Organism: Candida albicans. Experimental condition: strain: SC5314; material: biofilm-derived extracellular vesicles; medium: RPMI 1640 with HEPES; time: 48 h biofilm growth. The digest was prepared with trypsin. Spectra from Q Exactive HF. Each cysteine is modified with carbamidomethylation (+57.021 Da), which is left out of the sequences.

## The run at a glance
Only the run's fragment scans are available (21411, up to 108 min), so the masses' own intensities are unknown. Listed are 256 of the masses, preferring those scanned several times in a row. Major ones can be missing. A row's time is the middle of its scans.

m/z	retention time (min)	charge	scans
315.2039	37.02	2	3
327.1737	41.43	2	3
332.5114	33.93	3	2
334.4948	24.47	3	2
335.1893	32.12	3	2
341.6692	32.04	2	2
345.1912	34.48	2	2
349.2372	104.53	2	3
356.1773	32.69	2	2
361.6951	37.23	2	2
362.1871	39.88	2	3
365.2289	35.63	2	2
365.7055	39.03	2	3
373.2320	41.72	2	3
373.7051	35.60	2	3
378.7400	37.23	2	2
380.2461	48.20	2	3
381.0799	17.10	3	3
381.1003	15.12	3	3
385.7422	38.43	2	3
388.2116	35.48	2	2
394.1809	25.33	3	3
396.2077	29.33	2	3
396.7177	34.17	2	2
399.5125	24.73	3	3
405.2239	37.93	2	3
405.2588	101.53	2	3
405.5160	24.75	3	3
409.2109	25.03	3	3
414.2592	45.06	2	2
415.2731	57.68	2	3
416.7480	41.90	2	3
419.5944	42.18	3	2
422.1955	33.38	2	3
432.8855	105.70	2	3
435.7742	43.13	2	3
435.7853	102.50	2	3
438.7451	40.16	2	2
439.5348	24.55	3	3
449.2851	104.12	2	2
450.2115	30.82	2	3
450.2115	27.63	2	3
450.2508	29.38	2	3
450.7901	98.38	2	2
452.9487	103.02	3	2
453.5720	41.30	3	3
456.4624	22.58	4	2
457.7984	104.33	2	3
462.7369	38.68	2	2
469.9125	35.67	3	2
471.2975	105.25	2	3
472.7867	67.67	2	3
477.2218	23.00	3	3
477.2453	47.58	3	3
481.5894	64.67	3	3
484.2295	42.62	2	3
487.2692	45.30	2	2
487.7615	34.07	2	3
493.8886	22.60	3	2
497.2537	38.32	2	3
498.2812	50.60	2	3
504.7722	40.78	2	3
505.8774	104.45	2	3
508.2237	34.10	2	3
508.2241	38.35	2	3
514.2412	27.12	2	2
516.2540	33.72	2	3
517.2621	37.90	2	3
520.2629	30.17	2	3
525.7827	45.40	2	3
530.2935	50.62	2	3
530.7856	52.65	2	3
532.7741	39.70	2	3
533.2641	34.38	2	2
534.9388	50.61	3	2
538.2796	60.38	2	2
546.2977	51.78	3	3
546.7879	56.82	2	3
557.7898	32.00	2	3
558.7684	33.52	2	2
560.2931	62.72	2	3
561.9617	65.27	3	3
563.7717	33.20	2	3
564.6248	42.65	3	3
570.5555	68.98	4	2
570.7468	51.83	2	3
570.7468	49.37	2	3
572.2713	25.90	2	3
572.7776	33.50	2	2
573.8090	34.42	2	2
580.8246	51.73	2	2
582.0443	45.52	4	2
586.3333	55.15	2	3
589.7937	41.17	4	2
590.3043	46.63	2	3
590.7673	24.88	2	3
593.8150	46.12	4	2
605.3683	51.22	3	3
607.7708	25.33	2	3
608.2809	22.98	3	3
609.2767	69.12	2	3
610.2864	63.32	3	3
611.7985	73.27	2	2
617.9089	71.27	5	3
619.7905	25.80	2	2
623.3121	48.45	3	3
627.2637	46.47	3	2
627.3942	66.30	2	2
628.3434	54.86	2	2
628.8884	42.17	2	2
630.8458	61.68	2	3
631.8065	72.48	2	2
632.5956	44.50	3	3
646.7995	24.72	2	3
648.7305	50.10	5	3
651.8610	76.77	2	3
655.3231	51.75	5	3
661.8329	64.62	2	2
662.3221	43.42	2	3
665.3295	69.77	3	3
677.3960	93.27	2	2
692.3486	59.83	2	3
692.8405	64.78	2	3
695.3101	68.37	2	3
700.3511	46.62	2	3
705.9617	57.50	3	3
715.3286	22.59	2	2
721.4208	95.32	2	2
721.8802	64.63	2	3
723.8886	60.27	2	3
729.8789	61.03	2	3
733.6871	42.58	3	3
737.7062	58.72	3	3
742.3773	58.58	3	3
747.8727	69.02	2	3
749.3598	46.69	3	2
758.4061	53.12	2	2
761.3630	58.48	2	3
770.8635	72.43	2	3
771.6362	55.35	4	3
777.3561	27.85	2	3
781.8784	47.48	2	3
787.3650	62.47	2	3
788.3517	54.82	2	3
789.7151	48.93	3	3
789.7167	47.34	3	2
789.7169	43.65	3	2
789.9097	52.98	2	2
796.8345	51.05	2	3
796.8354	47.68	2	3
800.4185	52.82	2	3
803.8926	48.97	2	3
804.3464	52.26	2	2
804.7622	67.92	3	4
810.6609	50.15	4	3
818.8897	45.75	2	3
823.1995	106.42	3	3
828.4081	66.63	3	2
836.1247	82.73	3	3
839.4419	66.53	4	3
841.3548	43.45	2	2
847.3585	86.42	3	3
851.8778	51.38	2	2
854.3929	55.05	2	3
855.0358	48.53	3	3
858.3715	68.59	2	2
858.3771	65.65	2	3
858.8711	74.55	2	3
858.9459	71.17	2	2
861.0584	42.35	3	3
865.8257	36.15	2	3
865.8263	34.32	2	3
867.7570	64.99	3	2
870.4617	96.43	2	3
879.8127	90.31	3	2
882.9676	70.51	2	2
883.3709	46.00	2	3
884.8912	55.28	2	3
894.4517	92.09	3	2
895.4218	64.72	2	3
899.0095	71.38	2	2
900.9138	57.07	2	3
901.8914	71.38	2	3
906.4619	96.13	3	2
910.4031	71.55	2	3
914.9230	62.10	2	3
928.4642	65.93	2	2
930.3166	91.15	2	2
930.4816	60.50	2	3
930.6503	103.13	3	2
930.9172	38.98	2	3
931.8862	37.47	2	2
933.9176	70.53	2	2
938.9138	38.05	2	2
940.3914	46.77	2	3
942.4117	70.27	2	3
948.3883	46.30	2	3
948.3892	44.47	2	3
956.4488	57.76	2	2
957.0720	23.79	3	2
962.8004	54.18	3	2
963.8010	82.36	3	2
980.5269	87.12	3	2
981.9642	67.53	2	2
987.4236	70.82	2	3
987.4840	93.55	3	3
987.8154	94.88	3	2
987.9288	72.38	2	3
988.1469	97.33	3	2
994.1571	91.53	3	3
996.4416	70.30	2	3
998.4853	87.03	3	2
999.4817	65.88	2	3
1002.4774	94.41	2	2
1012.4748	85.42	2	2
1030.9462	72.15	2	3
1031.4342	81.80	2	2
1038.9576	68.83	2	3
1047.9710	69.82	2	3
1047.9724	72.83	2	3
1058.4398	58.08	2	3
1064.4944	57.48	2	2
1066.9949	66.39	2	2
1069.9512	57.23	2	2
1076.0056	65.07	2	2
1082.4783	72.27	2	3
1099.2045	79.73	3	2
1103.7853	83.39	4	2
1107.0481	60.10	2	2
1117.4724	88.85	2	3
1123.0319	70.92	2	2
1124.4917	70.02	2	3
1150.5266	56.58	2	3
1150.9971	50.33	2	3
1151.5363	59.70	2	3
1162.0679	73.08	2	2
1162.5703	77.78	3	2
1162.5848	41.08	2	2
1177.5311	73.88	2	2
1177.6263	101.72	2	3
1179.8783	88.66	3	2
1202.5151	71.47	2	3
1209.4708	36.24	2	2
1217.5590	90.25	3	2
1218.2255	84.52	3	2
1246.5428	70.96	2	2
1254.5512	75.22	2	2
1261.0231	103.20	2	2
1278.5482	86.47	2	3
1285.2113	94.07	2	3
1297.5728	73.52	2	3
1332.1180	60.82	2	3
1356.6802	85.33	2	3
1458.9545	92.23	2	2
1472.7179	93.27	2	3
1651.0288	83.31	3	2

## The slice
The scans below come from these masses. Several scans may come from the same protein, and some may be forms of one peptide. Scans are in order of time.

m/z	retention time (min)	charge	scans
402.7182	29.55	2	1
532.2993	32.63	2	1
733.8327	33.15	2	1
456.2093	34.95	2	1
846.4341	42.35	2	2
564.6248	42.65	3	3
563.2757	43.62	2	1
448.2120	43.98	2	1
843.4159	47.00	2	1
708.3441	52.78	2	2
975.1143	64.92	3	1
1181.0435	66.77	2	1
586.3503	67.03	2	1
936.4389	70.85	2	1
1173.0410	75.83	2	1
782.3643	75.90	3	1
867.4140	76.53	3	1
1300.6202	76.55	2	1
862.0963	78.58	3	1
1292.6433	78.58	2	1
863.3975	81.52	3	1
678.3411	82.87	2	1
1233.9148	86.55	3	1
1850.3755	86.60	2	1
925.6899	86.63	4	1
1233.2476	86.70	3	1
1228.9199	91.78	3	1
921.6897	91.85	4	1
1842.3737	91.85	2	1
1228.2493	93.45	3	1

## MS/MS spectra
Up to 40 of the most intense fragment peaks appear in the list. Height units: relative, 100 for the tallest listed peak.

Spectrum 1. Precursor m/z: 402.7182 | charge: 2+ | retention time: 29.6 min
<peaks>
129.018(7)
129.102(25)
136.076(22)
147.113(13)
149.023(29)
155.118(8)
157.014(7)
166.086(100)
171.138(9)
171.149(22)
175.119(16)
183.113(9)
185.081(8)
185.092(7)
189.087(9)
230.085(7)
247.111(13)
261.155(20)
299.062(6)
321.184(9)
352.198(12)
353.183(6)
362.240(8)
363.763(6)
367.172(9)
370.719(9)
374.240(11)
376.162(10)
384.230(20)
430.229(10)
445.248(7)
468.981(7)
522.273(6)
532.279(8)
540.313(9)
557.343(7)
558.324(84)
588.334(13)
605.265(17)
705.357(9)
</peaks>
Ion assignments: {"y(1) +K": 147.113, "y(2) +N": 261.155, "y(3) +L": 374.240, "y(5) +PS": 558.324, "y(6) +M[+15.9949]": 705.357, "y(6)^2": 353.183, "b(2) +VM[+15.9949]": 247.111, "y(1)-H2O": 129.102, "y(5)-H2O": 540.313, "y(6)-CH4SO^2": 321.184, "b(2)-CH4SO": 183.113, "p-CH4SO^2": 370.719}
Possible identities:
* VM[+15.9949]PSLNK [highly likely, 90%]

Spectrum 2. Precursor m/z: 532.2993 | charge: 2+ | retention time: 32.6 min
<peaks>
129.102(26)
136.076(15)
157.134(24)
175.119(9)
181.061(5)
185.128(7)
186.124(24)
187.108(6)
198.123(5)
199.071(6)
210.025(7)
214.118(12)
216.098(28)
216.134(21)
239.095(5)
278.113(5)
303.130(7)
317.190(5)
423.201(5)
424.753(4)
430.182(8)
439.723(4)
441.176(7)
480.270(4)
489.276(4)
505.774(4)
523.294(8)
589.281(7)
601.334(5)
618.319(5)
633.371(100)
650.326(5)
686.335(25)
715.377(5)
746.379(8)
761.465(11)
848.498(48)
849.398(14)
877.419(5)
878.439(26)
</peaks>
Ion assignments: {"y(1) +R": 175.119, "y(5)": 633.371, "y(5)^2": 317.190, "y(6) +K": 761.465, "y(7) +S": 848.498, "y(7)^2": 424.753, "b(2) +SQ": 216.098, "b(3) +S": 303.130, "y(8)-NH3^2": 480.270, "b(2)-NH3": 199.071, "p-H2O^2": 523.294, "internal-SK-H2O": 198.123, "internal-SK": 216.134}
Possible identities:
* SQSKPFTLR [more likely than not, 70%]
Probable co-eluting peptide: STMQELNSR (2+), giving y(4) 489.276, y(5) 618.319, y(6) 746.379, y(7) 877.419

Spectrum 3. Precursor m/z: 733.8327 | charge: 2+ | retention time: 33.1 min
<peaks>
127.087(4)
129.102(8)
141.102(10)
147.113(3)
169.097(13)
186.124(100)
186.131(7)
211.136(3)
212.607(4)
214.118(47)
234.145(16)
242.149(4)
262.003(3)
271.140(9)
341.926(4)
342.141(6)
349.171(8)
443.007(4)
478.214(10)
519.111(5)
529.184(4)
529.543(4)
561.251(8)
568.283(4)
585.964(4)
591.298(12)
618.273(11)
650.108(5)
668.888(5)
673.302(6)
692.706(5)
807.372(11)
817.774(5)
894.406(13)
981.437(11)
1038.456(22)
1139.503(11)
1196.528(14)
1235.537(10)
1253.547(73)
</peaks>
Ion assignments: {"y(1) +K": 147.113, "y(2) +S": 234.145, "y(3) +D": 349.171, "y(4) +E": 478.214, "y(5) +L": 591.298, "y(7) +TD": 807.372, "y(8) +S": 894.406, "y(9) +S": 981.437, "y(10) +G": 1038.456, "y(11) +T": 1139.503, "y(12) +G": 1196.528, "y(13) +G": 1253.547, "b(2) +NV": 214.118, "b(3) +G": 271.140, "y(1)-H2O": 129.102, "y(11)-H2O^2": 561.251, "y(13)-H2O": 1235.537, "y(13)-H2O^2": 618.273, "a(2)": 186.124}
Possible identities:
* NVGGTGSSTDLEDSK [almost certain, 99%]

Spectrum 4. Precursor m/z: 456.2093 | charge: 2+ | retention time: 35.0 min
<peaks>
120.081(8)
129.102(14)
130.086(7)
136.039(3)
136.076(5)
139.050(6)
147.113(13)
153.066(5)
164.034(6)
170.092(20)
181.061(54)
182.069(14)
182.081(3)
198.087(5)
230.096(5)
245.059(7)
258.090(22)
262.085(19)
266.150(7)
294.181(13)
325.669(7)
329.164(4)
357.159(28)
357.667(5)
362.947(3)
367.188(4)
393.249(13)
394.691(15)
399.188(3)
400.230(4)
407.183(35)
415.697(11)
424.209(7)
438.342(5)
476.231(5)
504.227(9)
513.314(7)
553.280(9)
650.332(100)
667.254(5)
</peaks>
Ion assignments: {"y(1) +K": 147.113, "y(2) +F": 294.181, "y(3) +V": 393.249, "y(4) +C": 553.280, "y(5) +P": 650.332, "y(5)^2": 325.669, "y(6)^2 +M[+15.9949]": 399.188, "b(2) +NM[+15.9949]": 262.085, "y(1)-H2O": 129.102, "y(1)-NH3": 130.086, "y(6)-CH4SO^2": 367.188, "b(2)-CH4SO": 198.087, "b(2)-NH3": 245.059, "p-CH4SO^2": 424.209, "internal-PCV": 357.159, "internal-PCVF": 504.227, "Imm-F": 120.081}
Possible identities:
* NM[+15.9949]PCVFK [almost certain, 99%]

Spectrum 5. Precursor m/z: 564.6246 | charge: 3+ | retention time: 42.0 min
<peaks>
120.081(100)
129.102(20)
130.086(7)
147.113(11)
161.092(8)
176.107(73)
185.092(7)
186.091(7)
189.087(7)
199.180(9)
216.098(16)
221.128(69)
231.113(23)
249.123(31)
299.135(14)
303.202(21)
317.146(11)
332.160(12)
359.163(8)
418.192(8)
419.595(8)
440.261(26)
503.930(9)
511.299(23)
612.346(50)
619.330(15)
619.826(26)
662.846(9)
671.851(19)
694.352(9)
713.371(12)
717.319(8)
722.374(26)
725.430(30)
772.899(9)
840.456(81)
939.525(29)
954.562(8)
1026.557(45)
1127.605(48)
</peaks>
Ion assignments: {"y(1) +K": 147.113, "y(3) +GV": 303.202, "y(4) +H": 440.261, "y(5) +A": 511.299, "y(6) +T": 612.346, "y(7) +L": 725.430, "y(8) +D": 840.456, "y(9) +V": 939.525, "y(10) +S": 1026.557, "y(11) +T": 1127.605, "y(13)^2 +SQ": 671.851, "y(14)^2 +T": 722.374, "y(15)^2 +T": 772.899, "b(2) +FT": 249.123, "y(1)-H2O": 129.102, "y(1)-NH3": 130.086, "y(12)-H2O^2": 619.330, "y(12)-NH3^2": 619.826, "y(13)-H2O^2": 662.846, "y(14)-H2O^2": 713.371, "b(2)-H2O": 231.113, "b(3)-H2O": 332.160, "a(2)": 221.128, "internal-TS-CO": 161.092, "internal-TS": 189.087, "internal-SQ": 216.098, "internal-TSQ-H2O": 299.135, "internal-TSQ": 317.146, "internal-TTSQ": 418.192, "Imm-F": 120.081}
Possible identities:
* FTTSQTSVDLTAHGVK [almost certain, 99%]

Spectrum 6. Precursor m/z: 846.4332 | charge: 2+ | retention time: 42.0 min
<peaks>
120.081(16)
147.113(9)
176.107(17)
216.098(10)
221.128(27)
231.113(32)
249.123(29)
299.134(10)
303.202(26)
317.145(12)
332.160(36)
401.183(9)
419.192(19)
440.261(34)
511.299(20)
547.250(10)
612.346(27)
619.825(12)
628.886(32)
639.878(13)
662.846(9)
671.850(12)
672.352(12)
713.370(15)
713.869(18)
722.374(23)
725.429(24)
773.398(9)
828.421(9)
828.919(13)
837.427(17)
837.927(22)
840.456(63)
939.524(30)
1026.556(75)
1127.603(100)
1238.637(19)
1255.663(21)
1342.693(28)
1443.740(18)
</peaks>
The same neutral mass as scan 5, at another charge and at about the same time. The peaks in common include scan 5's y(6), y(7), y(8), y(9), y(10), y(11), y(13)^2 and y(14)^2.
Ion assignments: {"y(1) +K": 147.113, "y(3) +GV": 303.202, "y(4) +H": 440.261, "y(5) +A": 511.299, "y(6) +T": 612.346, "y(7) +L": 725.429, "y(8) +D": 840.456, "y(9) +V": 939.524, "y(10) +S": 1026.556, "y(11) +T": 1127.603, "y(12) +Q": 1255.663, "y(13) +S": 1342.693, "y(13)^2": 671.850, "y(14) +T": 1443.740, "y(14)^2": 722.374, "b(2) +FT": 249.123, "y(12)-NH3": 1238.637, "y(12)-NH3^2": 619.825, "y(13)-H2O^2": 662.846, "y(14)-H2O^2": 713.370, "b(2)-H2O": 231.113, "b(3)-H2O": 332.160, "b(4)-H2O": 419.192, "b(5)-H2O": 547.250, "a(2)": 221.128, "p-H2O^2": 837.427, "internal-SQ": 216.098, "internal-TSQ-H2O": 299.134, "internal-TSQ": 317.145, "Imm-F": 120.081, "y(13)^2 M+1": 672.352, "y(14)-H2O^2 M+1": 713.869, "p-H2O^2 M+1": 837.927}
Possible identities:
* FTTSQTSVDLTAHGVK [almost certain, 99%]

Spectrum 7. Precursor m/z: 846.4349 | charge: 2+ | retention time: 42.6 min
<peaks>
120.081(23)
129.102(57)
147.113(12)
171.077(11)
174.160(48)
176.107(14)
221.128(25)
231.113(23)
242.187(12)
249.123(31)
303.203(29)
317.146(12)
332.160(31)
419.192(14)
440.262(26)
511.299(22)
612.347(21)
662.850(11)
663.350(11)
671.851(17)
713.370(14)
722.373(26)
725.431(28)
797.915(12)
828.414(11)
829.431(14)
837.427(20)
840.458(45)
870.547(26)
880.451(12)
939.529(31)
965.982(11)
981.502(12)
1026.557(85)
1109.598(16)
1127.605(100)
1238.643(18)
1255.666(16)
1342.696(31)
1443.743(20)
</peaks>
Same neutral mass as scan 5, in a different charge state. Recurring here: that scan's y(6), y(7), y(8), y(9), y(10), y(11), y(13)^2 and y(14)^2.
Ion assignments: {"y(1) +K": 147.113, "y(3) +GV": 303.203, "y(4) +H": 440.262, "y(5) +A": 511.299, "y(6) +T": 612.347, "y(7) +L": 725.431, "y(8) +D": 840.458, "y(9) +V": 939.529, "y(10) +S": 1026.557, "y(11) +T": 1127.605, "y(12) +Q": 1255.666, "y(13) +S": 1342.696, "y(13)^2": 671.851, "y(14) +T": 1443.743, "y(14)^2": 722.373, "b(2) +FT": 249.123, "y(1)-H2O": 129.102, "y(11)-H2O": 1109.598, "y(12)-NH3": 1238.643, "y(13)-H2O^2": 662.850, "y(14)-H2O^2": 713.370, "b(2)-H2O": 231.113, "b(3)-H2O": 332.160, "b(4)-H2O": 419.192, "a(2)": 221.128, "p-H2O^2": 837.427, "internal-TSQ": 317.146, "Imm-F": 120.081, "y(13)-H2O^2 M+1": 663.350}
Possible identities:
* FTTSQTSVDLTAHGVK [almost certain, 99%]

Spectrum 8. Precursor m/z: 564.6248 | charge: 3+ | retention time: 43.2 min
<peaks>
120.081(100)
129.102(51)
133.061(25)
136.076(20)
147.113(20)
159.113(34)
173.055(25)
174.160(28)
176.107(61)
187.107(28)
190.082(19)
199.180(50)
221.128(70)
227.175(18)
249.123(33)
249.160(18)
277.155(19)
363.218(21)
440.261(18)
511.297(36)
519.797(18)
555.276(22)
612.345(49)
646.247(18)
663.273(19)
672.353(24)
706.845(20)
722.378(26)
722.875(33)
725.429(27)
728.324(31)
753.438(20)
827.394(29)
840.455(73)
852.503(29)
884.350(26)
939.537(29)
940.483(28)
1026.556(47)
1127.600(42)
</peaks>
The same precursor as scan 5. The peaks in common include that scan's y(4), y(5), y(6), y(7), y(8), y(10), y(11) and y(14)^2.
Ion assignments: {"y(1) +K": 147.113, "y(4) +HGV": 440.261, "y(5) +A": 511.297, "y(6) +T": 612.345, "y(7) +L": 725.429, "y(7)^2": 363.218, "y(8) +D": 840.455, "y(10) +SV": 1026.556, "y(11) +T": 1127.600, "y(14)^2 +TSQ": 722.378, "b(2) +FT": 249.123, "y(1)-H2O": 129.102, "a(2)": 221.128, "internal-SV-CO": 159.113, "internal-SV": 187.107, "Imm-F": 120.081, "y(14)^2 M+1": 722.875}
Possible identities:
* FTTSQTSVDLTAHGVK [almost certain, 99%]

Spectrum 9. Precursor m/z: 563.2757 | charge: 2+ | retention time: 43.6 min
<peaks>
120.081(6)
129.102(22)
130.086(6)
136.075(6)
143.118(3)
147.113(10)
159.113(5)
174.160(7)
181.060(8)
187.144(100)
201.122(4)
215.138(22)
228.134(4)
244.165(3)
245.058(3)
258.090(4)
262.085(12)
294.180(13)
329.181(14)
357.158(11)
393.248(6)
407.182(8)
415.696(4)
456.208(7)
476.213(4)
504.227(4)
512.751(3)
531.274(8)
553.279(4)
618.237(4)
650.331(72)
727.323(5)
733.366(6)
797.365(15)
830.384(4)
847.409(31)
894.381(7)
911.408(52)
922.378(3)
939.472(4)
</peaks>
Against scan 4, this peptide measures about 214.13 Da heavier. Shared peaks include scan 4's y(1), y(2), y(3), y(4) and y(5). Moved by the same mass: that scan's b(2) to 476.213 (b(4) here).
Ion assignments: {"y(1) +K": 147.113, "y(2) +F": 294.180, "y(3) +V": 393.248, "y(4) +C": 553.279, "y(5) +P": 650.331, "y(6) +M[+15.9949]": 797.365, "y(7) +N": 911.408, "y(7)^2": 456.208, "y(8)^2 +L": 512.751, "b(2) +TL": 215.138, "b(3) +N": 329.181, "b(4) +M[+15.9949]": 476.213, "y(1)-H2O": 129.102, "y(1)-NH3": 130.086, "y(6)-CH4SO": 733.366, "y(7)-CH4SO": 847.409, "y(7)-NH3": 894.381, "a(2)": 187.144, "p-CH4SO^2": 531.274, "internal-LN": 228.134, "internal-PC": 258.090, "internal-NM[+15.9949]": 262.085, "internal-PCV": 357.158, "internal-PCVF": 504.227, "Imm-F": 120.081}
Possible identities:
* TLNM[+15.9949]PCVFK [almost certain, 99%]

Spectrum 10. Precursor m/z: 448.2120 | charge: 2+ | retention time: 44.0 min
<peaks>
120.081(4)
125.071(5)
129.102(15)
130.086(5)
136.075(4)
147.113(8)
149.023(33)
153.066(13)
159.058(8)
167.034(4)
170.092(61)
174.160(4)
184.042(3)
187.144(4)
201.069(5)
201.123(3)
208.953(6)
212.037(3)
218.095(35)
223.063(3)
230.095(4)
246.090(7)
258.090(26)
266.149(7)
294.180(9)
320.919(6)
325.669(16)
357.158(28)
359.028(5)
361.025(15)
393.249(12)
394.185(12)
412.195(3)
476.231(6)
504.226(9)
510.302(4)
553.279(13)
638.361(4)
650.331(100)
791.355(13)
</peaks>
Compared with scan 4, the neutral mass is about 15.99 Da lighter. Shared peaks include that scan's y(1), y(2), y(3), y(4), y(5) and y(5)^2. Shifted by that mass: scan 4's b(2) to 246.090.
Ion assignments: {"y(1) +K": 147.113, "y(2) +F": 294.180, "y(3) +V": 393.249, "y(4) +C": 553.279, "y(5) +P": 650.331, "y(5)^2": 325.669, "b(2) +NM": 246.090, "y(1)-H2O": 129.102, "y(1)-NH3": 130.086, "a(2)": 218.095, "internal-PCV": 357.158, "internal-PCVF": 504.226, "Imm-F": 120.081}
Possible identities:
* NMPCVFK [almost certain, 99%]

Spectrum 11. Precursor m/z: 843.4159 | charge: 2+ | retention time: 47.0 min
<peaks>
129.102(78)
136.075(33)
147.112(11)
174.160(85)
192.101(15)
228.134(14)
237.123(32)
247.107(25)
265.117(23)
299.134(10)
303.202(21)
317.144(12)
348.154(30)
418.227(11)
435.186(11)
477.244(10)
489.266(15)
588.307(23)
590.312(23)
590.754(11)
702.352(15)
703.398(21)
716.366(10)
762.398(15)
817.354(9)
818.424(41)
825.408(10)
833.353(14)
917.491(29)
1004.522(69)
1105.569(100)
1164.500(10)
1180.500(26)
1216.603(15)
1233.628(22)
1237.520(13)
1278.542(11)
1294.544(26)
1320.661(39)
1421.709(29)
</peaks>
Ion assignments: {"y(1) +K": 147.112, "y(3) +GV": 303.202, "y(4) +D": 418.227, "y(5) +A": 489.266, "y(6) +T": 590.312, "y(7) +L": 703.398, "y(8) +D": 818.424, "y(9) +V": 917.491, "y(10) +S": 1004.522, "y(11) +T": 1105.569, "y(12) +Q": 1233.628, "y(13) +S": 1320.661, "y(14) +T": 1421.709, "b(2) +YT": 265.117, "y(1)-H2O": 129.102, "y(12)-NH3": 1216.603, "y(14)-H2O^2": 702.352, "b(2)-H2O": 247.107, "b(3)-H2O": 348.154, "b(4)-H2O": 435.186, "a(2)": 237.123, "internal-TSQ-H2O": 299.134, "internal-TSQ": 317.144, "Imm-Y": 136.075}
Possible identities:
* YTTSQTSVDLTADGVK [almost certain, 99%]

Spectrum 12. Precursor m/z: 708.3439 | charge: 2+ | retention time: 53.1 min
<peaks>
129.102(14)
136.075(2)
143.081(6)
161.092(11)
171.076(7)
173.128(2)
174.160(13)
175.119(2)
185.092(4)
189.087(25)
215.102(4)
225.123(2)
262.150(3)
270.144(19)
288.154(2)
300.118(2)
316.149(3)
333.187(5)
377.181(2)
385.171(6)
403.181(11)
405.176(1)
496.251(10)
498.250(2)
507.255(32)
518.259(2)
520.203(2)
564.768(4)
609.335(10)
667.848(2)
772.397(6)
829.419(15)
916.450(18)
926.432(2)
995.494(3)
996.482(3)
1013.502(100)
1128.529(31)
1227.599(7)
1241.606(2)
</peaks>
Ion assignments: {"y(1) +R": 175.119, "y(2) +S": 262.150, "y(3) +A": 333.187, "y(4) +Y": 496.251, "y(5) +L": 609.335, "y(6) +Y": 772.397, "y(7) +G": 829.419, "y(8) +S": 916.450, "y(9) +P": 1013.502, "y(9)^2": 507.255, "y(10) +D": 1128.529, "y(10)^2": 564.768, "y(11) +V": 1227.599, "b(2) +ST": 189.087, "b(3) +V": 288.154, "b(4) +D": 403.181, "y(9)-H2O": 995.494, "y(9)-NH3": 996.482, "y(9)-H2O^2": 498.250, "b(2)-H2O": 171.076, "b(3)-H2O": 270.144, "b(4)-H2O": 385.171, "a(2)": 161.092, "internal-PS": 185.092, "internal-VD": 215.102, "internal-DPS": 300.118, "internal-TVD": 316.149, "internal-PSGY": 405.176, "internal-PSGYL": 518.259, "Imm-Y": 136.075}
Possible identities:
* STVDPSGYLYASR [almost certain, 99%]

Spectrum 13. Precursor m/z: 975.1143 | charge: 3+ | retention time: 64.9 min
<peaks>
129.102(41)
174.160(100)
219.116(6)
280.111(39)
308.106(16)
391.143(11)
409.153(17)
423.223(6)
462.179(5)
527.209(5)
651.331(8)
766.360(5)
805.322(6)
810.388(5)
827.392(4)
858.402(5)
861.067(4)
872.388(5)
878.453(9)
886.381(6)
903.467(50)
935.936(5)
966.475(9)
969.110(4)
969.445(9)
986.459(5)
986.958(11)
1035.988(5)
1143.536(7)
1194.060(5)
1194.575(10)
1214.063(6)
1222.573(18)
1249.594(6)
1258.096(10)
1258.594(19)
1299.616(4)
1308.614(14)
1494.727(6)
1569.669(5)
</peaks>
Ion assignments: {"y(3) +FEK": 423.223, "y(5) +VE": 651.331, "y(6) +D": 766.360, "y(8) +SI": 966.475, "y(10) +DI": 1194.575, "y(13) +GDK": 1494.727, "y(16)^2 +FND": 935.936, "y(17)^2 +T": 986.459, "y(18)^2 +V": 1035.988, "y(20)^2 +NT": 1143.536, "y(21)^2 +T": 1194.060, "y(22)^2 +G": 1222.573, "y(23)^2 +A": 1258.096, "y(24)^2 +T": 1308.614, "b(2) +CF": 308.106, "b(3) +T": 409.153, "y(1)-H2O": 129.102, "y(22)-NH3^2": 1214.063, "y(24)-H2O^2": 1299.616, "b(3)-H2O": 391.143, "b(4)-H2O": 462.179, "a(2)": 280.111, "p-H2O^3": 969.110, "p-NH3^3": 969.445, "y(17)^2 M+1": 986.958, "y(23)^2 M+1": 1258.594}
Possible identities:
* CFTAGTNTVTFNDGDKDISIDVEFEK [almost certain, 99%]

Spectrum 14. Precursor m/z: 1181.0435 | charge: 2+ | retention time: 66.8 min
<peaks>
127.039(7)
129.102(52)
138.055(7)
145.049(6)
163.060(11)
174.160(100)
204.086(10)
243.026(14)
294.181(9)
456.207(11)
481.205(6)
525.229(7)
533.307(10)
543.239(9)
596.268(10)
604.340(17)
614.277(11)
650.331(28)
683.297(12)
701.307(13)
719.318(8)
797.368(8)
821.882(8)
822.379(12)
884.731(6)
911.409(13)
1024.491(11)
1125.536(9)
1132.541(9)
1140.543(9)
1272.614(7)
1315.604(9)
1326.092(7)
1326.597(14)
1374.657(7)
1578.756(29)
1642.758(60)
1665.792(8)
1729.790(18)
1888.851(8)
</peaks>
Against scan 9, the neutral mass is about 1235.54 Da heavier. The peaks in common include that scan's y(2), y(5), y(6) and y(7).
Ion assignments: {"y(2) +FK": 294.181, "y(5) +PCV": 650.331, "y(6) +M[+15.9949]": 797.368, "y(7) +N": 911.409, "y(8) +L": 1024.491, "y(9) +T": 1125.536, "y(10) +F": 1272.614, "y(14)": 1642.758, "y(14)^2": 821.882, "y(15) +S": 1729.790, "b(8)": 719.318, "y(1)-H2O": 129.102, "y(14)-CH4SO": 1578.756, "y(15)-CH4SO": 1665.792, "b(5)-H2O": 456.207, "b(6)-H2O": 543.239, "b(7)-H2O": 614.277, "b(8)-H2O": 701.307, "y(14)^2 M+1": 822.379}
Possible identities:
* SLDGTSASPGDTFTLNM[+15.9949]PCVFK [highly likely, 90%]

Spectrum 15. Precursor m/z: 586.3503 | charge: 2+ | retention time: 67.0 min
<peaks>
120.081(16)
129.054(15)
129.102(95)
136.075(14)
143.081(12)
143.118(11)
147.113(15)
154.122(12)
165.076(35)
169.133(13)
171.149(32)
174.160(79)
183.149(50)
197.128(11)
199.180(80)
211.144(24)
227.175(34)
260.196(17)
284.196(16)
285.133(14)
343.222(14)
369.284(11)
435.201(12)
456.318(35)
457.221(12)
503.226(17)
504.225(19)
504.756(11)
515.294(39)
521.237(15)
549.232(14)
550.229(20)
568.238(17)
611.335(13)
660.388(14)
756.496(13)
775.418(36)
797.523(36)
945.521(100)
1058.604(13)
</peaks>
Ion assignments: {"y(1) +K": 147.113, "y(6)": 660.388, "y(7) +D": 775.418, "y(9) +GI": 945.521, "y(10) +L": 1058.604, "b(2) +LL": 227.175, "b(3) +G": 284.196, "y(1)-H2O": 129.102, "a(2)": 199.180}
Possible identities:
* LLGIDATELVK [almost certain, 98%]

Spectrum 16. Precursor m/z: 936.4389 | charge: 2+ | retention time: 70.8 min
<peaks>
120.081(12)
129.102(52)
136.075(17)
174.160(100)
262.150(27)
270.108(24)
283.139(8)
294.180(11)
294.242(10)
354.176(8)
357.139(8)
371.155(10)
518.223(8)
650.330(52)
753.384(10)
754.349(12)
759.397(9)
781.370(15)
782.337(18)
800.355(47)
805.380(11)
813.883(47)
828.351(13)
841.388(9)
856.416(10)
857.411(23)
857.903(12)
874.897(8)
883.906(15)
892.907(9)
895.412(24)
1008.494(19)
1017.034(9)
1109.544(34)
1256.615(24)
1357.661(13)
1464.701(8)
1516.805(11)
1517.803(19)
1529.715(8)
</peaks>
Compared with scan 10, the neutral mass is about 976.45 Da heavier. Shared peaks include scan 10's y(2) and y(5). Moved by the same mass, divided by the ion's charge: scan 10's y(4) to 1529.715 (y(13) here), y(5)^2 to 813.883 (y(14)^2 here).
Ion assignments: {"y(2) +FK": 294.180, "y(5) +PCV": 650.330, "y(6) +M": 781.370, "y(7) +N": 895.412, "y(8) +L": 1008.494, "y(9) +T": 1109.544, "y(10) +F": 1256.615, "y(11) +T": 1357.661, "y(13) +GD": 1529.715, "y(14)^2 +P": 813.883, "y(1)-H2O": 129.102, "y(16)-H2O^2": 883.906, "internal-PGD": 270.108, "internal-SPGD": 357.139, "internal-PGDT": 371.155, "internal-PGDTF": 518.223, "Imm-F": 120.081}
Possible identities:
* SASPGDTFTLNMPCVFK [almost certain, 99%]

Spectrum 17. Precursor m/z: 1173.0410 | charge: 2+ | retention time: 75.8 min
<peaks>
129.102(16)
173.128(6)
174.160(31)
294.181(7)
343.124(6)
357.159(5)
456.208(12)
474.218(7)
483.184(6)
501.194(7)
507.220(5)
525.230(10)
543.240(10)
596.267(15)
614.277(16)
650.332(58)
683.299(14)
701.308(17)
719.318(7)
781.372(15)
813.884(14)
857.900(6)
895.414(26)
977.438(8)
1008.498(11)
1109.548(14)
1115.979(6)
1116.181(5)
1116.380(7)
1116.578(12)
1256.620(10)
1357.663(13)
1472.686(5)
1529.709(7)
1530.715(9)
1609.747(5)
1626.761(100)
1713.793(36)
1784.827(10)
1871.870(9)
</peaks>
Compared with scan 14, the neutral mass is about 16.01 Da lighter. Recurring here: that scan's b(8), y(2) and y(5). Moved by the same mass: scan 14's y(6) to 781.372, y(7) to 895.414, y(8) to 1008.498, y(9) to 1109.548, y(10) to 1256.620.
Ion assignments: {"y(2) +FK": 294.181, "y(5) +PCV": 650.332, "y(6) +M": 781.372, "y(7) +N": 895.414, "y(8) +L": 1008.498, "y(9) +T": 1109.548, "y(10) +F": 1256.620, "y(11) +T": 1357.663, "y(12) +D": 1472.686, "y(13) +G": 1529.709, "y(14) +P": 1626.761, "y(14)^2": 813.884, "y(15) +S": 1713.793, "y(16) +A": 1784.827, "y(17) +S": 1871.870, "b(5)": 474.218, "b(8) +SAS": 719.318, "y(1)-H2O": 129.102, "y(14)-NH3": 1609.747, "b(5)-H2O": 456.208, "b(6)-H2O": 543.240, "b(7)-H2O": 614.277, "b(8)-H2O": 701.308, "a(2)": 173.128, "internal-PCV": 357.159, "y(13) M+1": 1530.715}
Possible identities:
* SLDGTSASPGDTFTLNMPCVFK [almost certain, 99%]

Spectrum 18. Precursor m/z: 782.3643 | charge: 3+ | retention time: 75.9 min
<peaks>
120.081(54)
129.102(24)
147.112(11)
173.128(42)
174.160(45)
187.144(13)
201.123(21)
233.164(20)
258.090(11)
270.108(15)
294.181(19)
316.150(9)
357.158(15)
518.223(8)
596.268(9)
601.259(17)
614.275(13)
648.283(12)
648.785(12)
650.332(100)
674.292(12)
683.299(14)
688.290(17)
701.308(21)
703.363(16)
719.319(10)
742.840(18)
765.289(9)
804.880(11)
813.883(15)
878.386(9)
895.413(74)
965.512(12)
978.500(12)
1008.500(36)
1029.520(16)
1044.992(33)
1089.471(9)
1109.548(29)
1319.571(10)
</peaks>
Same neutral mass as scan 17, in a different charge state and at about the same time. The peaks in common include that scan's b(8), y(2), y(5), y(7), y(8), y(9) and y(14)^2.
Ion assignments: {"y(1) +K": 147.112, "y(2) +F": 294.181, "y(5) +PCV": 650.332, "y(7) +NM": 895.413, "y(8) +L": 1008.500, "y(9) +T": 1109.548, "y(14)^2": 813.883, "b(2) +SL": 201.123, "b(3) +D": 316.150, "b(8)": 719.319, "b(12)": 1089.471, "y(1)-H2O": 129.102, "y(7)-NH3": 878.386, "y(14)-H2O^2": 804.880, "b(7)-H2O": 614.275, "b(8)-H2O": 701.308, "b(14)-H2O": 1319.571, "a(2)": 173.128, "internal-PC": 258.090, "internal-PGD": 270.108, "internal-PCV": 357.158, "internal-PGDTF": 518.223, "Imm-F": 120.081}
Possible identities:
* SLDGTSASPGDTFTLNMPCVFK [highly likely, 90%]

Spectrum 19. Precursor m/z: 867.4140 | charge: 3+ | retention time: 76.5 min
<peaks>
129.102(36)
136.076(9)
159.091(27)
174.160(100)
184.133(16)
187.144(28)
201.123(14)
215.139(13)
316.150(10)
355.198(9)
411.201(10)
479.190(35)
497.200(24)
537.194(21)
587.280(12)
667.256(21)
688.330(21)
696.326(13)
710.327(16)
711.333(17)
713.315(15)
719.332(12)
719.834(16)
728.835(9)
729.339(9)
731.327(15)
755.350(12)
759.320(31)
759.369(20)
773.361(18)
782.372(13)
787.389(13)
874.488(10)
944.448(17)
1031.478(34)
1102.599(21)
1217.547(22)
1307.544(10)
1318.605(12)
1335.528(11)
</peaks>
Ion assignments: {"y(4)": 587.280, "y(5) +T": 688.330, "y(6) +A": 759.369, "y(8) +NA": 944.448, "y(9) +S": 1031.478, "y(10) +W": 1217.547, "y(11) +T": 1318.605, "b(2) +TI": 215.139, "y(1)-H2O": 129.102, "b(4)-H2O": 355.198, "a(2)": 187.144, "internal-FN[+0.9840]SF": 497.200, "Imm-Y": 136.076, "Imm-W": 159.091}
Possible identities:
* TITGVFN[+0.9840]SFNSLTWSNAATYNYK [about even, 50%]
* TITGVFNSFN[+0.9840]SLTWSNAATYNYK [about even, 40%]

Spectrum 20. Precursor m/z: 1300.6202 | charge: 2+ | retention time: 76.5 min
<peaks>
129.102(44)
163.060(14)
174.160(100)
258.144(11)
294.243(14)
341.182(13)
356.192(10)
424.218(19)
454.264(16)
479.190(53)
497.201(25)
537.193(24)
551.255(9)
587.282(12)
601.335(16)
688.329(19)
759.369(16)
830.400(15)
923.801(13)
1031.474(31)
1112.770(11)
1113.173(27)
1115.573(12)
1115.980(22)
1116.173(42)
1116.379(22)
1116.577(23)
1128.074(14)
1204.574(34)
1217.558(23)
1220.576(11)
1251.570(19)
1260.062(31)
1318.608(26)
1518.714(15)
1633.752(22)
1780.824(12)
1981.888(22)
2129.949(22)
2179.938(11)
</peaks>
Ion assignments: {"y(3) +NYK": 424.218, "y(4) +Y": 587.282, "y(5) +T": 688.329, "y(6) +A": 759.369, "y(7) +A": 830.400, "y(9) +SN": 1031.474, "y(10) +W": 1217.558, "y(11) +T": 1318.608, "y(13) +SL": 1518.714, "y(14) +N[+0.9840]": 1633.752, "y(15) +F": 1780.824, "y(17) +NS": 1981.888, "y(1)-H2O": 129.102, "b(5)-H2O": 454.264, "b(6)-H2O": 601.335, "internal-TGV": 258.144}
Possible identities:
* TITGVFNSFN[+0.9840]SLTWSNAATYNYK [almost certain, 98%]

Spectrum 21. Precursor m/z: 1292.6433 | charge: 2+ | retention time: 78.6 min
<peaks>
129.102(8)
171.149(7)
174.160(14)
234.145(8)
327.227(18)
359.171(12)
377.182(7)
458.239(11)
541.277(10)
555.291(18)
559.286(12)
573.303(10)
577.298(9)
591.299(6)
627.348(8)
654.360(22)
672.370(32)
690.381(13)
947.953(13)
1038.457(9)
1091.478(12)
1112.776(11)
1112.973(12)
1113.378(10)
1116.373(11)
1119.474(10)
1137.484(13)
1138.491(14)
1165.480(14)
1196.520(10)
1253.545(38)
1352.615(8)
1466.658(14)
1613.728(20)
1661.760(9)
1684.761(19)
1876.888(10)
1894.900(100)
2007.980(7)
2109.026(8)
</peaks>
Relative to scan 3, the neutral mass is about 1117.62 Da heavier. Recurring here: scan 3's y(2), y(5), y(10), y(12) and y(13).
Ion assignments: {"y(2) +SK": 234.145, "y(5) +LED": 591.299, "y(10)": 1038.457, "y(12) +GT": 1196.520, "y(13) +G": 1253.545, "y(14) +V": 1352.615, "y(15) +N": 1466.658, "y(16) +F": 1613.728, "y(17) +A": 1684.761, "y(19) +PI": 1894.900, "y(19)^2": 947.953, "y(20) +L": 2007.980, "y(21) +T": 2109.026, "b(4)": 377.182, "b(6) +VT": 577.298, "b(7) +L": 690.381, "y(1)-H2O": 129.102, "y(19)-H2O": 1876.888, "b(4)-H2O": 359.171, "b(5)-H2O": 458.239, "b(6)-H2O": 559.286, "b(7)-H2O": 672.370}
Possible identities:
* AFGTVTLPIAFNVGGTGSSTDLEDSK [almost certain, 99%]

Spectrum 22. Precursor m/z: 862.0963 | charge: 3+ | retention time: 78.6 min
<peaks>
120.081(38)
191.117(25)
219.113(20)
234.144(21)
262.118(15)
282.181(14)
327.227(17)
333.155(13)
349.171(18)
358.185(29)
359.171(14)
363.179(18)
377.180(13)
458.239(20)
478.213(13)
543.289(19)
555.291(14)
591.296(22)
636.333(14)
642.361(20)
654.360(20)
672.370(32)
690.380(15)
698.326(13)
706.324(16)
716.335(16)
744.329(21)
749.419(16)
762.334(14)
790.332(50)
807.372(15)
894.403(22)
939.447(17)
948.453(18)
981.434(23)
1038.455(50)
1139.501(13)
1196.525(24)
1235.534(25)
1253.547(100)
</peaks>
Same neutral mass as scan 21, in a different charge state and at about the same time. The peaks in common include that scan's b(4), b(7), y(2), y(5), y(10), y(12) and y(13).
Ion assignments: {"y(2) +SK": 234.144, "y(3) +D": 349.171, "y(4) +E": 478.213, "y(5) +L": 591.296, "y(6) +D": 706.324, "y(7) +T": 807.372, "y(8) +S": 894.403, "y(9) +S": 981.434, "y(10) +G": 1038.455, "y(11) +T": 1139.501, "y(12) +G": 1196.525, "y(13) +G": 1253.547, "b(2) +AF": 219.113, "b(4) +GT": 377.180, "b(7) +VTL": 690.380, "y(13)-H2O": 1235.534, "y(19)-NH3^2": 939.447, "b(4)-H2O": 359.171, "b(5)-H2O": 458.239, "b(7)-H2O": 672.370, "a(2)": 191.117, "internal-FN": 262.118, "internal-PIA": 282.181, "internal-AFN": 333.155, "internal-PIAFN": 543.289, "internal-PIAFNV": 642.361, "Imm-F": 120.081}
Possible identities:
* AFGTVTLPIAFNVGGTGSSTDLEDSK [almost certain, 99%]

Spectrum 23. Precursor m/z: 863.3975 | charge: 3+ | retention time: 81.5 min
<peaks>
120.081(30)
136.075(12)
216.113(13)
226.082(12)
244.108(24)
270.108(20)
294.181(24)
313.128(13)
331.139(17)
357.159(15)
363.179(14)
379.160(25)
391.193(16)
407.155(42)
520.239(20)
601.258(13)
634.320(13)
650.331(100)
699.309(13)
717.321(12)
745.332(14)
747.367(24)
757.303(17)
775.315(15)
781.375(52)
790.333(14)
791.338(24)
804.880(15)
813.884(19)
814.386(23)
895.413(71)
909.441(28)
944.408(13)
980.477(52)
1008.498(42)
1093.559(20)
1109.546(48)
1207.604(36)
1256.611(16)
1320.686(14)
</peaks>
Relative to scan 18, this peptide measures about 243.10 Da heavier. Shared peaks include that scan's y(2), y(5), y(7), y(8), y(9) and y(14)^2.
Ion assignments: {"y(2) +FK": 294.181, "y(5) +PCV": 650.331, "y(6) +M": 781.375, "y(6)^2": 391.193, "y(7) +N": 895.413, "y(8) +L": 1008.498, "y(9) +T": 1109.546, "y(10) +F": 1256.611, "y(14)^2": 813.884, "b(2) +GW": 244.108, "b(3) +S": 331.139, "b(7)": 717.321, "y(14)-H2O^2": 804.880, "b(3)-H2O": 313.128, "b(7)-H2O": 699.309, "b(10)-H2O": 944.408, "a(2)": 216.113, "internal-PGD": 270.108, "internal-PCV": 357.159, "Imm-F": 120.081, "y(14)^2 M+1": 814.386}
Possible identities:
* GWSLDGTSASPGDTFTLNMPCVFK [highly likely, 90%]

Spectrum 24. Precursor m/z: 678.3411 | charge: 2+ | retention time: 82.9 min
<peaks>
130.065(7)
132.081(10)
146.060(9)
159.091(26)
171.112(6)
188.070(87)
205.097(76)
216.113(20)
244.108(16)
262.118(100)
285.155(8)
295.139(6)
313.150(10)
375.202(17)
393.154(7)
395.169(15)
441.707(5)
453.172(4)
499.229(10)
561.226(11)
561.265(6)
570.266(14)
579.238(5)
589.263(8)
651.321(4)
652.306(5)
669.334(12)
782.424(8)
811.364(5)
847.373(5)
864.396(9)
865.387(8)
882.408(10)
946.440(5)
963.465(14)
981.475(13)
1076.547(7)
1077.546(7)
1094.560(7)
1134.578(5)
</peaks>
Ion assignments: {"y(1) +W": 205.097, "y(2) +G": 262.118, "y(3) +L": 375.202, "b(4)": 313.150, "b(8)": 811.364, "b(9) +A": 882.408, "b(10) +V": 981.475, "b(11) +L": 1094.560, "y(2)-H2O": 244.108, "b(4)-H2O": 295.139, "b(9)-H2O": 864.396, "b(9)-NH3": 865.387, "b(10)-H2O": 963.465, "b(11)-H2O": 1076.547, "a(4)": 285.155, "p-H2O^2": 669.334, "internal-AV": 171.112, "internal-PTWN": 499.229, "internal-PTWNA": 570.266, "Imm-W": 159.091, "b(11)-H2O M+1": 1077.546}
Possible identities:
* GPGTPTWNAVLGW [almost certain, 99%]

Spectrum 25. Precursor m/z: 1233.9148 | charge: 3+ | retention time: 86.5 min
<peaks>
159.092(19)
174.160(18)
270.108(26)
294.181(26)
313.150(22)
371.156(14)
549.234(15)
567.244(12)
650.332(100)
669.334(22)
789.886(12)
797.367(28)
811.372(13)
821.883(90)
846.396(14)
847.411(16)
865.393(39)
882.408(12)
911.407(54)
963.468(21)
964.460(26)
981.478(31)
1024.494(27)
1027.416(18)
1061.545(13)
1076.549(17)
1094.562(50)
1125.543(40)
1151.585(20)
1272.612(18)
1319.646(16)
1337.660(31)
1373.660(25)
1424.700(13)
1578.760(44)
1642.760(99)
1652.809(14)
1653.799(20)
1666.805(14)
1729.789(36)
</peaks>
Ion assignments: {"y(2) +FK": 294.181, "y(5) +PCV": 650.332, "y(6) +M[+15.9949]": 797.367, "y(7) +N": 911.407, "y(8) +L": 1024.494, "y(9) +T": 1125.543, "y(10) +F": 1272.612, "y(11) +T": 1373.660, "y(14) +PGD": 1642.760, "y(14)^2": 821.883, "y(15) +S": 1729.789, "y(15)^2": 865.393, "b(4)": 313.150, "b(8)": 811.372, "b(9) +A": 882.408, "b(10) +V": 981.478, "b(11) +L": 1094.562, "b(12) +G": 1151.585, "b(13) +W": 1337.660, "b(14) +S": 1424.700, "b(16) +LD": 1652.809, "y(7)-CH4SO": 847.411, "y(9)-CH4SO": 1061.545, "y(14)-CH4SO": 1578.760, "y(14)-CH4SO^2": 789.886, "b(10)-H2O": 963.468, "b(10)-NH3": 964.460, "b(11)-H2O": 1076.549, "b(13)-H2O": 1319.646, "internal-PGD": 270.108, "internal-PGDT": 371.156, "internal-PTWNAV": 669.334, "Imm-W": 159.092, "b(16) M+1": 1653.799}
Possible identities:
* GPGTPTWNAVLGWSLDGTSASPGDTFTLNM[+15.9949]PCVFK at M+2 [almost certain, 99%]

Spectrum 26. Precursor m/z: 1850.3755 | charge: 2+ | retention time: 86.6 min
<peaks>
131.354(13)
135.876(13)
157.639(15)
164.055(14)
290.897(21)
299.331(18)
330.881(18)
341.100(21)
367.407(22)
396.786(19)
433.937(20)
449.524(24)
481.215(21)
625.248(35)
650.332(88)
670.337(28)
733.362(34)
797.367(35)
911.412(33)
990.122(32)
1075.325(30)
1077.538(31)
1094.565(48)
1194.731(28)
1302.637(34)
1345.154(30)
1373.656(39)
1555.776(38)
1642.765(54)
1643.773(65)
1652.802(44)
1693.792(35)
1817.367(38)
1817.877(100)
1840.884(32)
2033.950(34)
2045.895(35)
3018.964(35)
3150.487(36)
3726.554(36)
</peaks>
Ion assignments: {"y(5)": 650.332, "y(6) +M[+15.9949]": 797.367, "y(7) +N": 911.412, "y(11)": 1373.656, "y(14) +PGD": 1642.765, "b(11)": 1094.565, "b(16)": 1652.802, "b(11)-NH3": 1077.538, "p-CH4SO^2": 1817.367, "y(14) M+1": 1643.773, "p-CH4SO^2 M+1": 1817.877}
Possible identities:
* GPGTPTWNAVLGWSLDGTSASPGDTFTLNM[+15.9949]PCVFK at M+2 [about even, 55%]

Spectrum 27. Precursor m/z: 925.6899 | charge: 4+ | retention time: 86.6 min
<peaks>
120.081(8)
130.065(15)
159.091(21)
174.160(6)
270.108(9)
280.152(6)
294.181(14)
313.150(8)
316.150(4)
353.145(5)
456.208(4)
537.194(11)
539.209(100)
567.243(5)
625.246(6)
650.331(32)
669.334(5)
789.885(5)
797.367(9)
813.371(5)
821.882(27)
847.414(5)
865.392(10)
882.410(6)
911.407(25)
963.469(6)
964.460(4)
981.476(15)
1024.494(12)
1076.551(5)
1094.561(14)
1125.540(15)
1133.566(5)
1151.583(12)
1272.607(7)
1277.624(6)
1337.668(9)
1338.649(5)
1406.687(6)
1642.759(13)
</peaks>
Ion assignments: {"y(2) +FK": 294.181, "y(5) +PCV": 650.331, "y(6) +M[+15.9949]": 797.367, "y(7) +N": 911.407, "y(7)^2": 456.208, "y(8) +L": 1024.494, "y(9) +T": 1125.540, "y(10) +F": 1272.607, "y(14)": 1642.759, "y(14)^2": 821.882, "y(15)^2 +S": 865.392, "b(4)": 313.150, "b(9)": 882.410, "b(10) +V": 981.476, "b(11) +L": 1094.561, "b(12) +G": 1151.583, "b(13) +W": 1337.668, "y(7)-CH4SO": 847.414, "y(14)-CH4SO^2": 789.885, "y(14)-NH3^2": 813.371, "b(10)-H2O": 963.469, "b(10)-NH3": 964.460, "b(11)-H2O": 1076.551, "b(12)-H2O": 1133.566, "b(14)-H2O": 1406.687, "internal-PGD": 270.108, "internal-SLD": 316.150, "internal-PTWNAV": 669.334, "Imm-F": 120.081, "Imm-W": 159.091}
Possible identities:
* GPGTPTWNAVLGWSLDGTSASPGDTFTLNM[+15.9949]PCVFK at M+2 [highly likely, 90%]

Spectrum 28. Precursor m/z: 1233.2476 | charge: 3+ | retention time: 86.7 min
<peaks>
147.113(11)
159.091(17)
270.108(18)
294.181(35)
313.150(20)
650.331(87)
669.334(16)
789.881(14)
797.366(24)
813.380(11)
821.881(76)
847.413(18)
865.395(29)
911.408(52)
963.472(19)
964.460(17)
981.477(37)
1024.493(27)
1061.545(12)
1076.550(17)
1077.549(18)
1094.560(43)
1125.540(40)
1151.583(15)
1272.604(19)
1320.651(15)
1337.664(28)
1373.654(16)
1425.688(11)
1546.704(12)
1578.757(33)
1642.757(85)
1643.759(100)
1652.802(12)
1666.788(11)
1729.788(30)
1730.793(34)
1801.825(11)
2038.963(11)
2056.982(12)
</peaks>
Compared with scan 14, the neutral mass is about 1336.65 Da heavier. Recurring here: that scan's y(6), y(7), y(8), y(9), y(10), y(14), y(14)^2 and y(15).
Ion assignments: {"y(1) +K": 147.113, "y(2) +F": 294.181, "y(5) +PCV": 650.331, "y(6) +M[+15.9949]": 797.366, "y(7) +N": 911.408, "y(8) +L": 1024.493, "y(9) +T": 1125.540, "y(10) +F": 1272.604, "y(11) +T": 1373.654, "y(14) +PGD": 1642.757, "y(14)^2": 821.881, "y(15) +S": 1729.788, "y(15)^2": 865.395, "b(4)": 313.150, "b(10)": 981.477, "b(11) +L": 1094.560, "b(12) +G": 1151.583, "b(13) +W": 1337.664, "b(16) +SLD": 1652.802, "y(7)-CH4SO": 847.413, "y(9)-CH4SO": 1061.545, "y(14)-CH4SO": 1578.757, "y(14)-CH4SO^2": 789.881, "b(10)-H2O": 963.472, "b(11)-H2O": 1076.550, "internal-PGD": 270.108, "internal-PTWNAV": 669.334, "Imm-W": 159.091, "b(11)-H2O M+1": 1077.549, "y(14) M+1": 1643.759, "y(15) M+1": 1730.793}
Possible identities:
* GPGTPTWNAVLGWSLDGTSASPGDTFTLNM[+15.9949]PCVFK [almost certain, 99%]

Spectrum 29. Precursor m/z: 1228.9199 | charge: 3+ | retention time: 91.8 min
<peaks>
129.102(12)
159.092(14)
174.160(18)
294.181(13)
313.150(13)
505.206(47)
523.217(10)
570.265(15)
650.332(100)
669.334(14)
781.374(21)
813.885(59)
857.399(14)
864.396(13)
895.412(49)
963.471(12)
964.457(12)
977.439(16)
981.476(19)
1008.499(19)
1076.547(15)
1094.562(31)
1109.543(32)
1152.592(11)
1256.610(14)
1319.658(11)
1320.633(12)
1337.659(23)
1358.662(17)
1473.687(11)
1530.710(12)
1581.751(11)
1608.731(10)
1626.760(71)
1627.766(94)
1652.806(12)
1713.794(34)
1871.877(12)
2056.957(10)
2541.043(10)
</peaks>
Ion assignments: {"y(2) +FK": 294.181, "y(5) +PCV": 650.332, "y(6) +M": 781.374, "y(7) +N": 895.412, "y(8) +L": 1008.499, "y(9) +T": 1109.543, "y(10) +F": 1256.610, "y(14)": 1626.760, "y(14)^2": 813.885, "y(15) +S": 1713.794, "y(15)^2": 857.399, "y(17) +SA": 1871.877, "b(4)": 313.150, "b(10)": 981.476, "b(11) +L": 1094.562, "b(13) +GW": 1337.659, "b(16) +SLD": 1652.806, "y(1)-H2O": 129.102, "y(30)-H2O^2": 1627.766, "b(9)-H2O": 864.396, "b(10)-H2O": 963.471, "b(10)-NH3": 964.457, "b(11)-H2O": 1076.547, "b(13)-H2O": 1319.658, "b(13)-NH3": 1320.633, "internal-PTWNA": 570.265, "internal-PTWNAV": 669.334, "Imm-W": 159.092}
Possible identities:
* GPGTPTWNAVLGWSLDGTSASPGDTFTLNMPCVFK at M+3 [highly likely, 90%]

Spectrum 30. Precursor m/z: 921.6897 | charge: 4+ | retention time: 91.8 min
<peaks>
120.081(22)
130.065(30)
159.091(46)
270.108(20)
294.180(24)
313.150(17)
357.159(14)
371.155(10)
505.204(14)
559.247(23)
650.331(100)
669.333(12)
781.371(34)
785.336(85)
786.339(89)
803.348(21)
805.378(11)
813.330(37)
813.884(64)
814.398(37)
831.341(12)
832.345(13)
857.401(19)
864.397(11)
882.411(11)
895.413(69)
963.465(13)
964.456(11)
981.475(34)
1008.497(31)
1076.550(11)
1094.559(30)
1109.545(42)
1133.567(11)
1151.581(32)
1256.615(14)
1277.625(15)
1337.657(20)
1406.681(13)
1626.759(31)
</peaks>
Ion assignments: {"y(2) +FK": 294.180, "y(5) +PCV": 650.331, "y(6) +M": 781.371, "y(7) +N": 895.413, "y(8) +L": 1008.497, "y(9) +T": 1109.545, "y(10) +F": 1256.615, "y(14)": 1626.759, "y(14)^2": 813.884, "y(15)^2 +S": 857.401, "b(4)": 313.150, "b(9)": 882.411, "b(10) +V": 981.475, "b(11) +L": 1094.559, "b(12) +G": 1151.581, "b(13) +W": 1337.657, "y(14)-NH3^2": 805.378, "b(9)-H2O": 864.397, "b(10)-H2O": 963.465, "b(10)-NH3": 964.456, "b(11)-H2O": 1076.550, "b(12)-H2O": 1133.567, "b(14)-H2O": 1406.681, "internal-PGD": 270.108, "internal-PCV": 357.159, "internal-PGDT": 371.155, "internal-PTWNAV": 669.333, "Imm-F": 120.081, "Imm-W": 159.091}
Possible identities:
* GPGTPTWNAVLGWSLDGTSASPGDTFTLNMPCVFK at M+2 [highly likely, 90%]

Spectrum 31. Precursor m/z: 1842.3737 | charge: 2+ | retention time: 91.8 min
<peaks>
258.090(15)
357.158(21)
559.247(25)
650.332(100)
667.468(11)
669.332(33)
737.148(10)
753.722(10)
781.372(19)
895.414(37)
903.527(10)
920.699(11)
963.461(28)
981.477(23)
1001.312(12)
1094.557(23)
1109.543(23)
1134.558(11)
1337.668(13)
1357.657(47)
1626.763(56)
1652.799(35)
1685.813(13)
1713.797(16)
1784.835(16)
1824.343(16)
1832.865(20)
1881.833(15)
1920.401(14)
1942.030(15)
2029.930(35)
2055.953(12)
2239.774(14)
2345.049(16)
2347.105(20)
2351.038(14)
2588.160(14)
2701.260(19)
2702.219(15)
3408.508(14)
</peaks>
Ion assignments: {"y(5)": 650.332, "y(6) +M": 781.372, "y(7) +N": 895.414, "y(9) +TL": 1109.543, "y(11) +TF": 1357.657, "y(14) +PGD": 1626.763, "y(15) +S": 1713.797, "y(16) +A": 1784.835, "y(19) +GTS": 2029.930, "y(22) +SLD": 2345.049, "y(24) +GW": 2588.160, "y(25) +L": 2701.260, "b(10)": 981.477, "b(11) +L": 1094.557, "b(13) +GW": 1337.668, "b(16) +SLD": 1652.799, "b(21)": 2055.953, "b(10)-H2O": 963.461, "b(12)-NH3": 1134.558, "p-NH3^2": 1832.865, "internal-PC": 258.090, "internal-PCV": 357.158, "internal-PTWNAV": 669.332}
Possible identities:
* GPGTPTWNAVLGWSLDGTSASPGDTFTLNMPCVFK at M+2 [highly likely, 90%]

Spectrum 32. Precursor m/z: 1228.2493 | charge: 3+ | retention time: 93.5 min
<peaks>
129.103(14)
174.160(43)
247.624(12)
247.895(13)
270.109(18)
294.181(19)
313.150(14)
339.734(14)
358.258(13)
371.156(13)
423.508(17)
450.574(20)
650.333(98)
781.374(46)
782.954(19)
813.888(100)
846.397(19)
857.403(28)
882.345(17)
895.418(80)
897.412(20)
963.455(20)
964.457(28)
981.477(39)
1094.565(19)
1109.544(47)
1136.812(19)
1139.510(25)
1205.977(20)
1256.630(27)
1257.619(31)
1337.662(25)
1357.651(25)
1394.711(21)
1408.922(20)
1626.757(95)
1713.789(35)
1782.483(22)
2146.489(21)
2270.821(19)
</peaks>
Ion assignments: {"y(2) +FK": 294.181, "y(5) +PCV": 650.333, "y(6) +M": 781.374, "y(7) +N": 895.418, "y(9) +TL": 1109.544, "y(10) +F": 1256.630, "y(11) +T": 1357.651, "y(14) +PGD": 1626.757, "y(14)^2": 813.888, "y(15) +S": 1713.789, "y(15)^2": 857.403, "b(4)": 313.150, "b(10)": 981.477, "b(11) +L": 1094.565, "b(13) +GW": 1337.662, "y(1)-H2O": 129.103, "b(10)-H2O": 963.455, "b(10)-NH3": 964.457, "internal-PGD": 270.109, "internal-PGDT": 371.156}
Possible identities:
* GPGTPTWNAVLGWSLDGTSASPGDTFTLNMPCVFK at M+1 [highly likely, 90%]

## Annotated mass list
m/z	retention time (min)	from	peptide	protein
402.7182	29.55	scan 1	VM[+15.9949]PSLNK	ALS1
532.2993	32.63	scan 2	SQSKPFTLR (uncertain)	ALS1, if the peptide is right
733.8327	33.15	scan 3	NVGGTGSSTDLEDSK	ALS1
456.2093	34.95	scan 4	NM[+15.9949]PCVFK	ALS3 (or a close relative)
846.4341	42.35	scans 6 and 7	FTTSQTSVDLTAHGVK	ALS3
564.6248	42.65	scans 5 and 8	FTTSQTSVDLTAHGVK	ALS3
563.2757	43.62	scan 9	TLNM[+15.9949]PCVFK	ALS3 (or a close relative)
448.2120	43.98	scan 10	NMPCVFK	ALS3 (or a close relative)
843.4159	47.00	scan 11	YTTSQTSVDLTADGVK	ALS1
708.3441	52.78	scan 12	STVDPSGYLYASR	ALS1
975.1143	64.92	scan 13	CFTAGTNTVTFNDGDKDISIDVEFEK	ALS1
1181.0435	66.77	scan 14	SLDGTSASPGDTFTLNM[+15.9949]PCVFK	ALS3
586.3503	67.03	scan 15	LLGIDATELVK	RFA1
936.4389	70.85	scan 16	SASPGDTFTLNMPCVFK	ALS3
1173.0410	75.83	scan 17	SLDGTSASPGDTFTLNMPCVFK	ALS3
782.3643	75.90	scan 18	SLDGTSASPGDTFTLNMPCVFK	ALS3
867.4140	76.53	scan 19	TITGVFN[+0.9840]SFNSLTWSNAATYNYK (uncertain)	ALS3
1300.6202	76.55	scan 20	TITGVFNSFN[+0.9840]SLTWSNAATYNYK	ALS3
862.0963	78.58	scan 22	AFGTVTLPIAFNVGGTGSSTDLEDSK	ALS1
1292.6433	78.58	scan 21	AFGTVTLPIAFNVGGTGSSTDLEDSK	ALS1
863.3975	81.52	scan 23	GWSLDGTSASPGDTFTLNMPCVFK	ALS3
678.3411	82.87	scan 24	GPGTPTWNAVLGW	ALS3
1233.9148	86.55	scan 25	GPGTPTWNAVLGWSLDGTSASPGDTFTLNM[+15.9949]PCVFK at M+2	ALS3
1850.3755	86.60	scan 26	GPGTPTWNAVLGWSLDGTSASPGDTFTLNM[+15.9949]PCVFK at M+2 (uncertain)	ALS3, if the peptide is right
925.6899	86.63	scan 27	GPGTPTWNAVLGWSLDGTSASPGDTFTLNM[+15.9949]PCVFK at M+2	ALS3
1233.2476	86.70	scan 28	GPGTPTWNAVLGWSLDGTSASPGDTFTLNM[+15.9949]PCVFK	ALS3
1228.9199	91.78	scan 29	GPGTPTWNAVLGWSLDGTSASPGDTFTLNMPCVFK at M+3	ALS3
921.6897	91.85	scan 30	GPGTPTWNAVLGWSLDGTSASPGDTFTLNMPCVFK at M+2	ALS3
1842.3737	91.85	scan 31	GPGTPTWNAVLGWSLDGTSASPGDTFTLNMPCVFK at M+2	ALS3
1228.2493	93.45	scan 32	GPGTPTWNAVLGWSLDGTSASPGDTFTLNMPCVFK at M+1	ALS3

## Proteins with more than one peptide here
- Scans 1, 3, 11, 12, 13, 21 and 22: 6 peptides of Agglutinin-like protein 1 (ALS1, Q5A8T4). These scans cover residues 77-92 and 124-195 of its 1260 residues. Scan 2 may belong here too.
- Scans 4, 5, 6, 7, 8, 9, 10, 14, 16, 17, 18, 19, 20, 23, 24, 25, 27, 28, 29, 30, 31 and 32: 9 peptides of Agglutinin-like protein 3 (ALS3, Q59L12). These scans cover residues 19-92 of its 1155 residues. 2 of the peptides could also come from a close relative. Scan 26 may belong here too.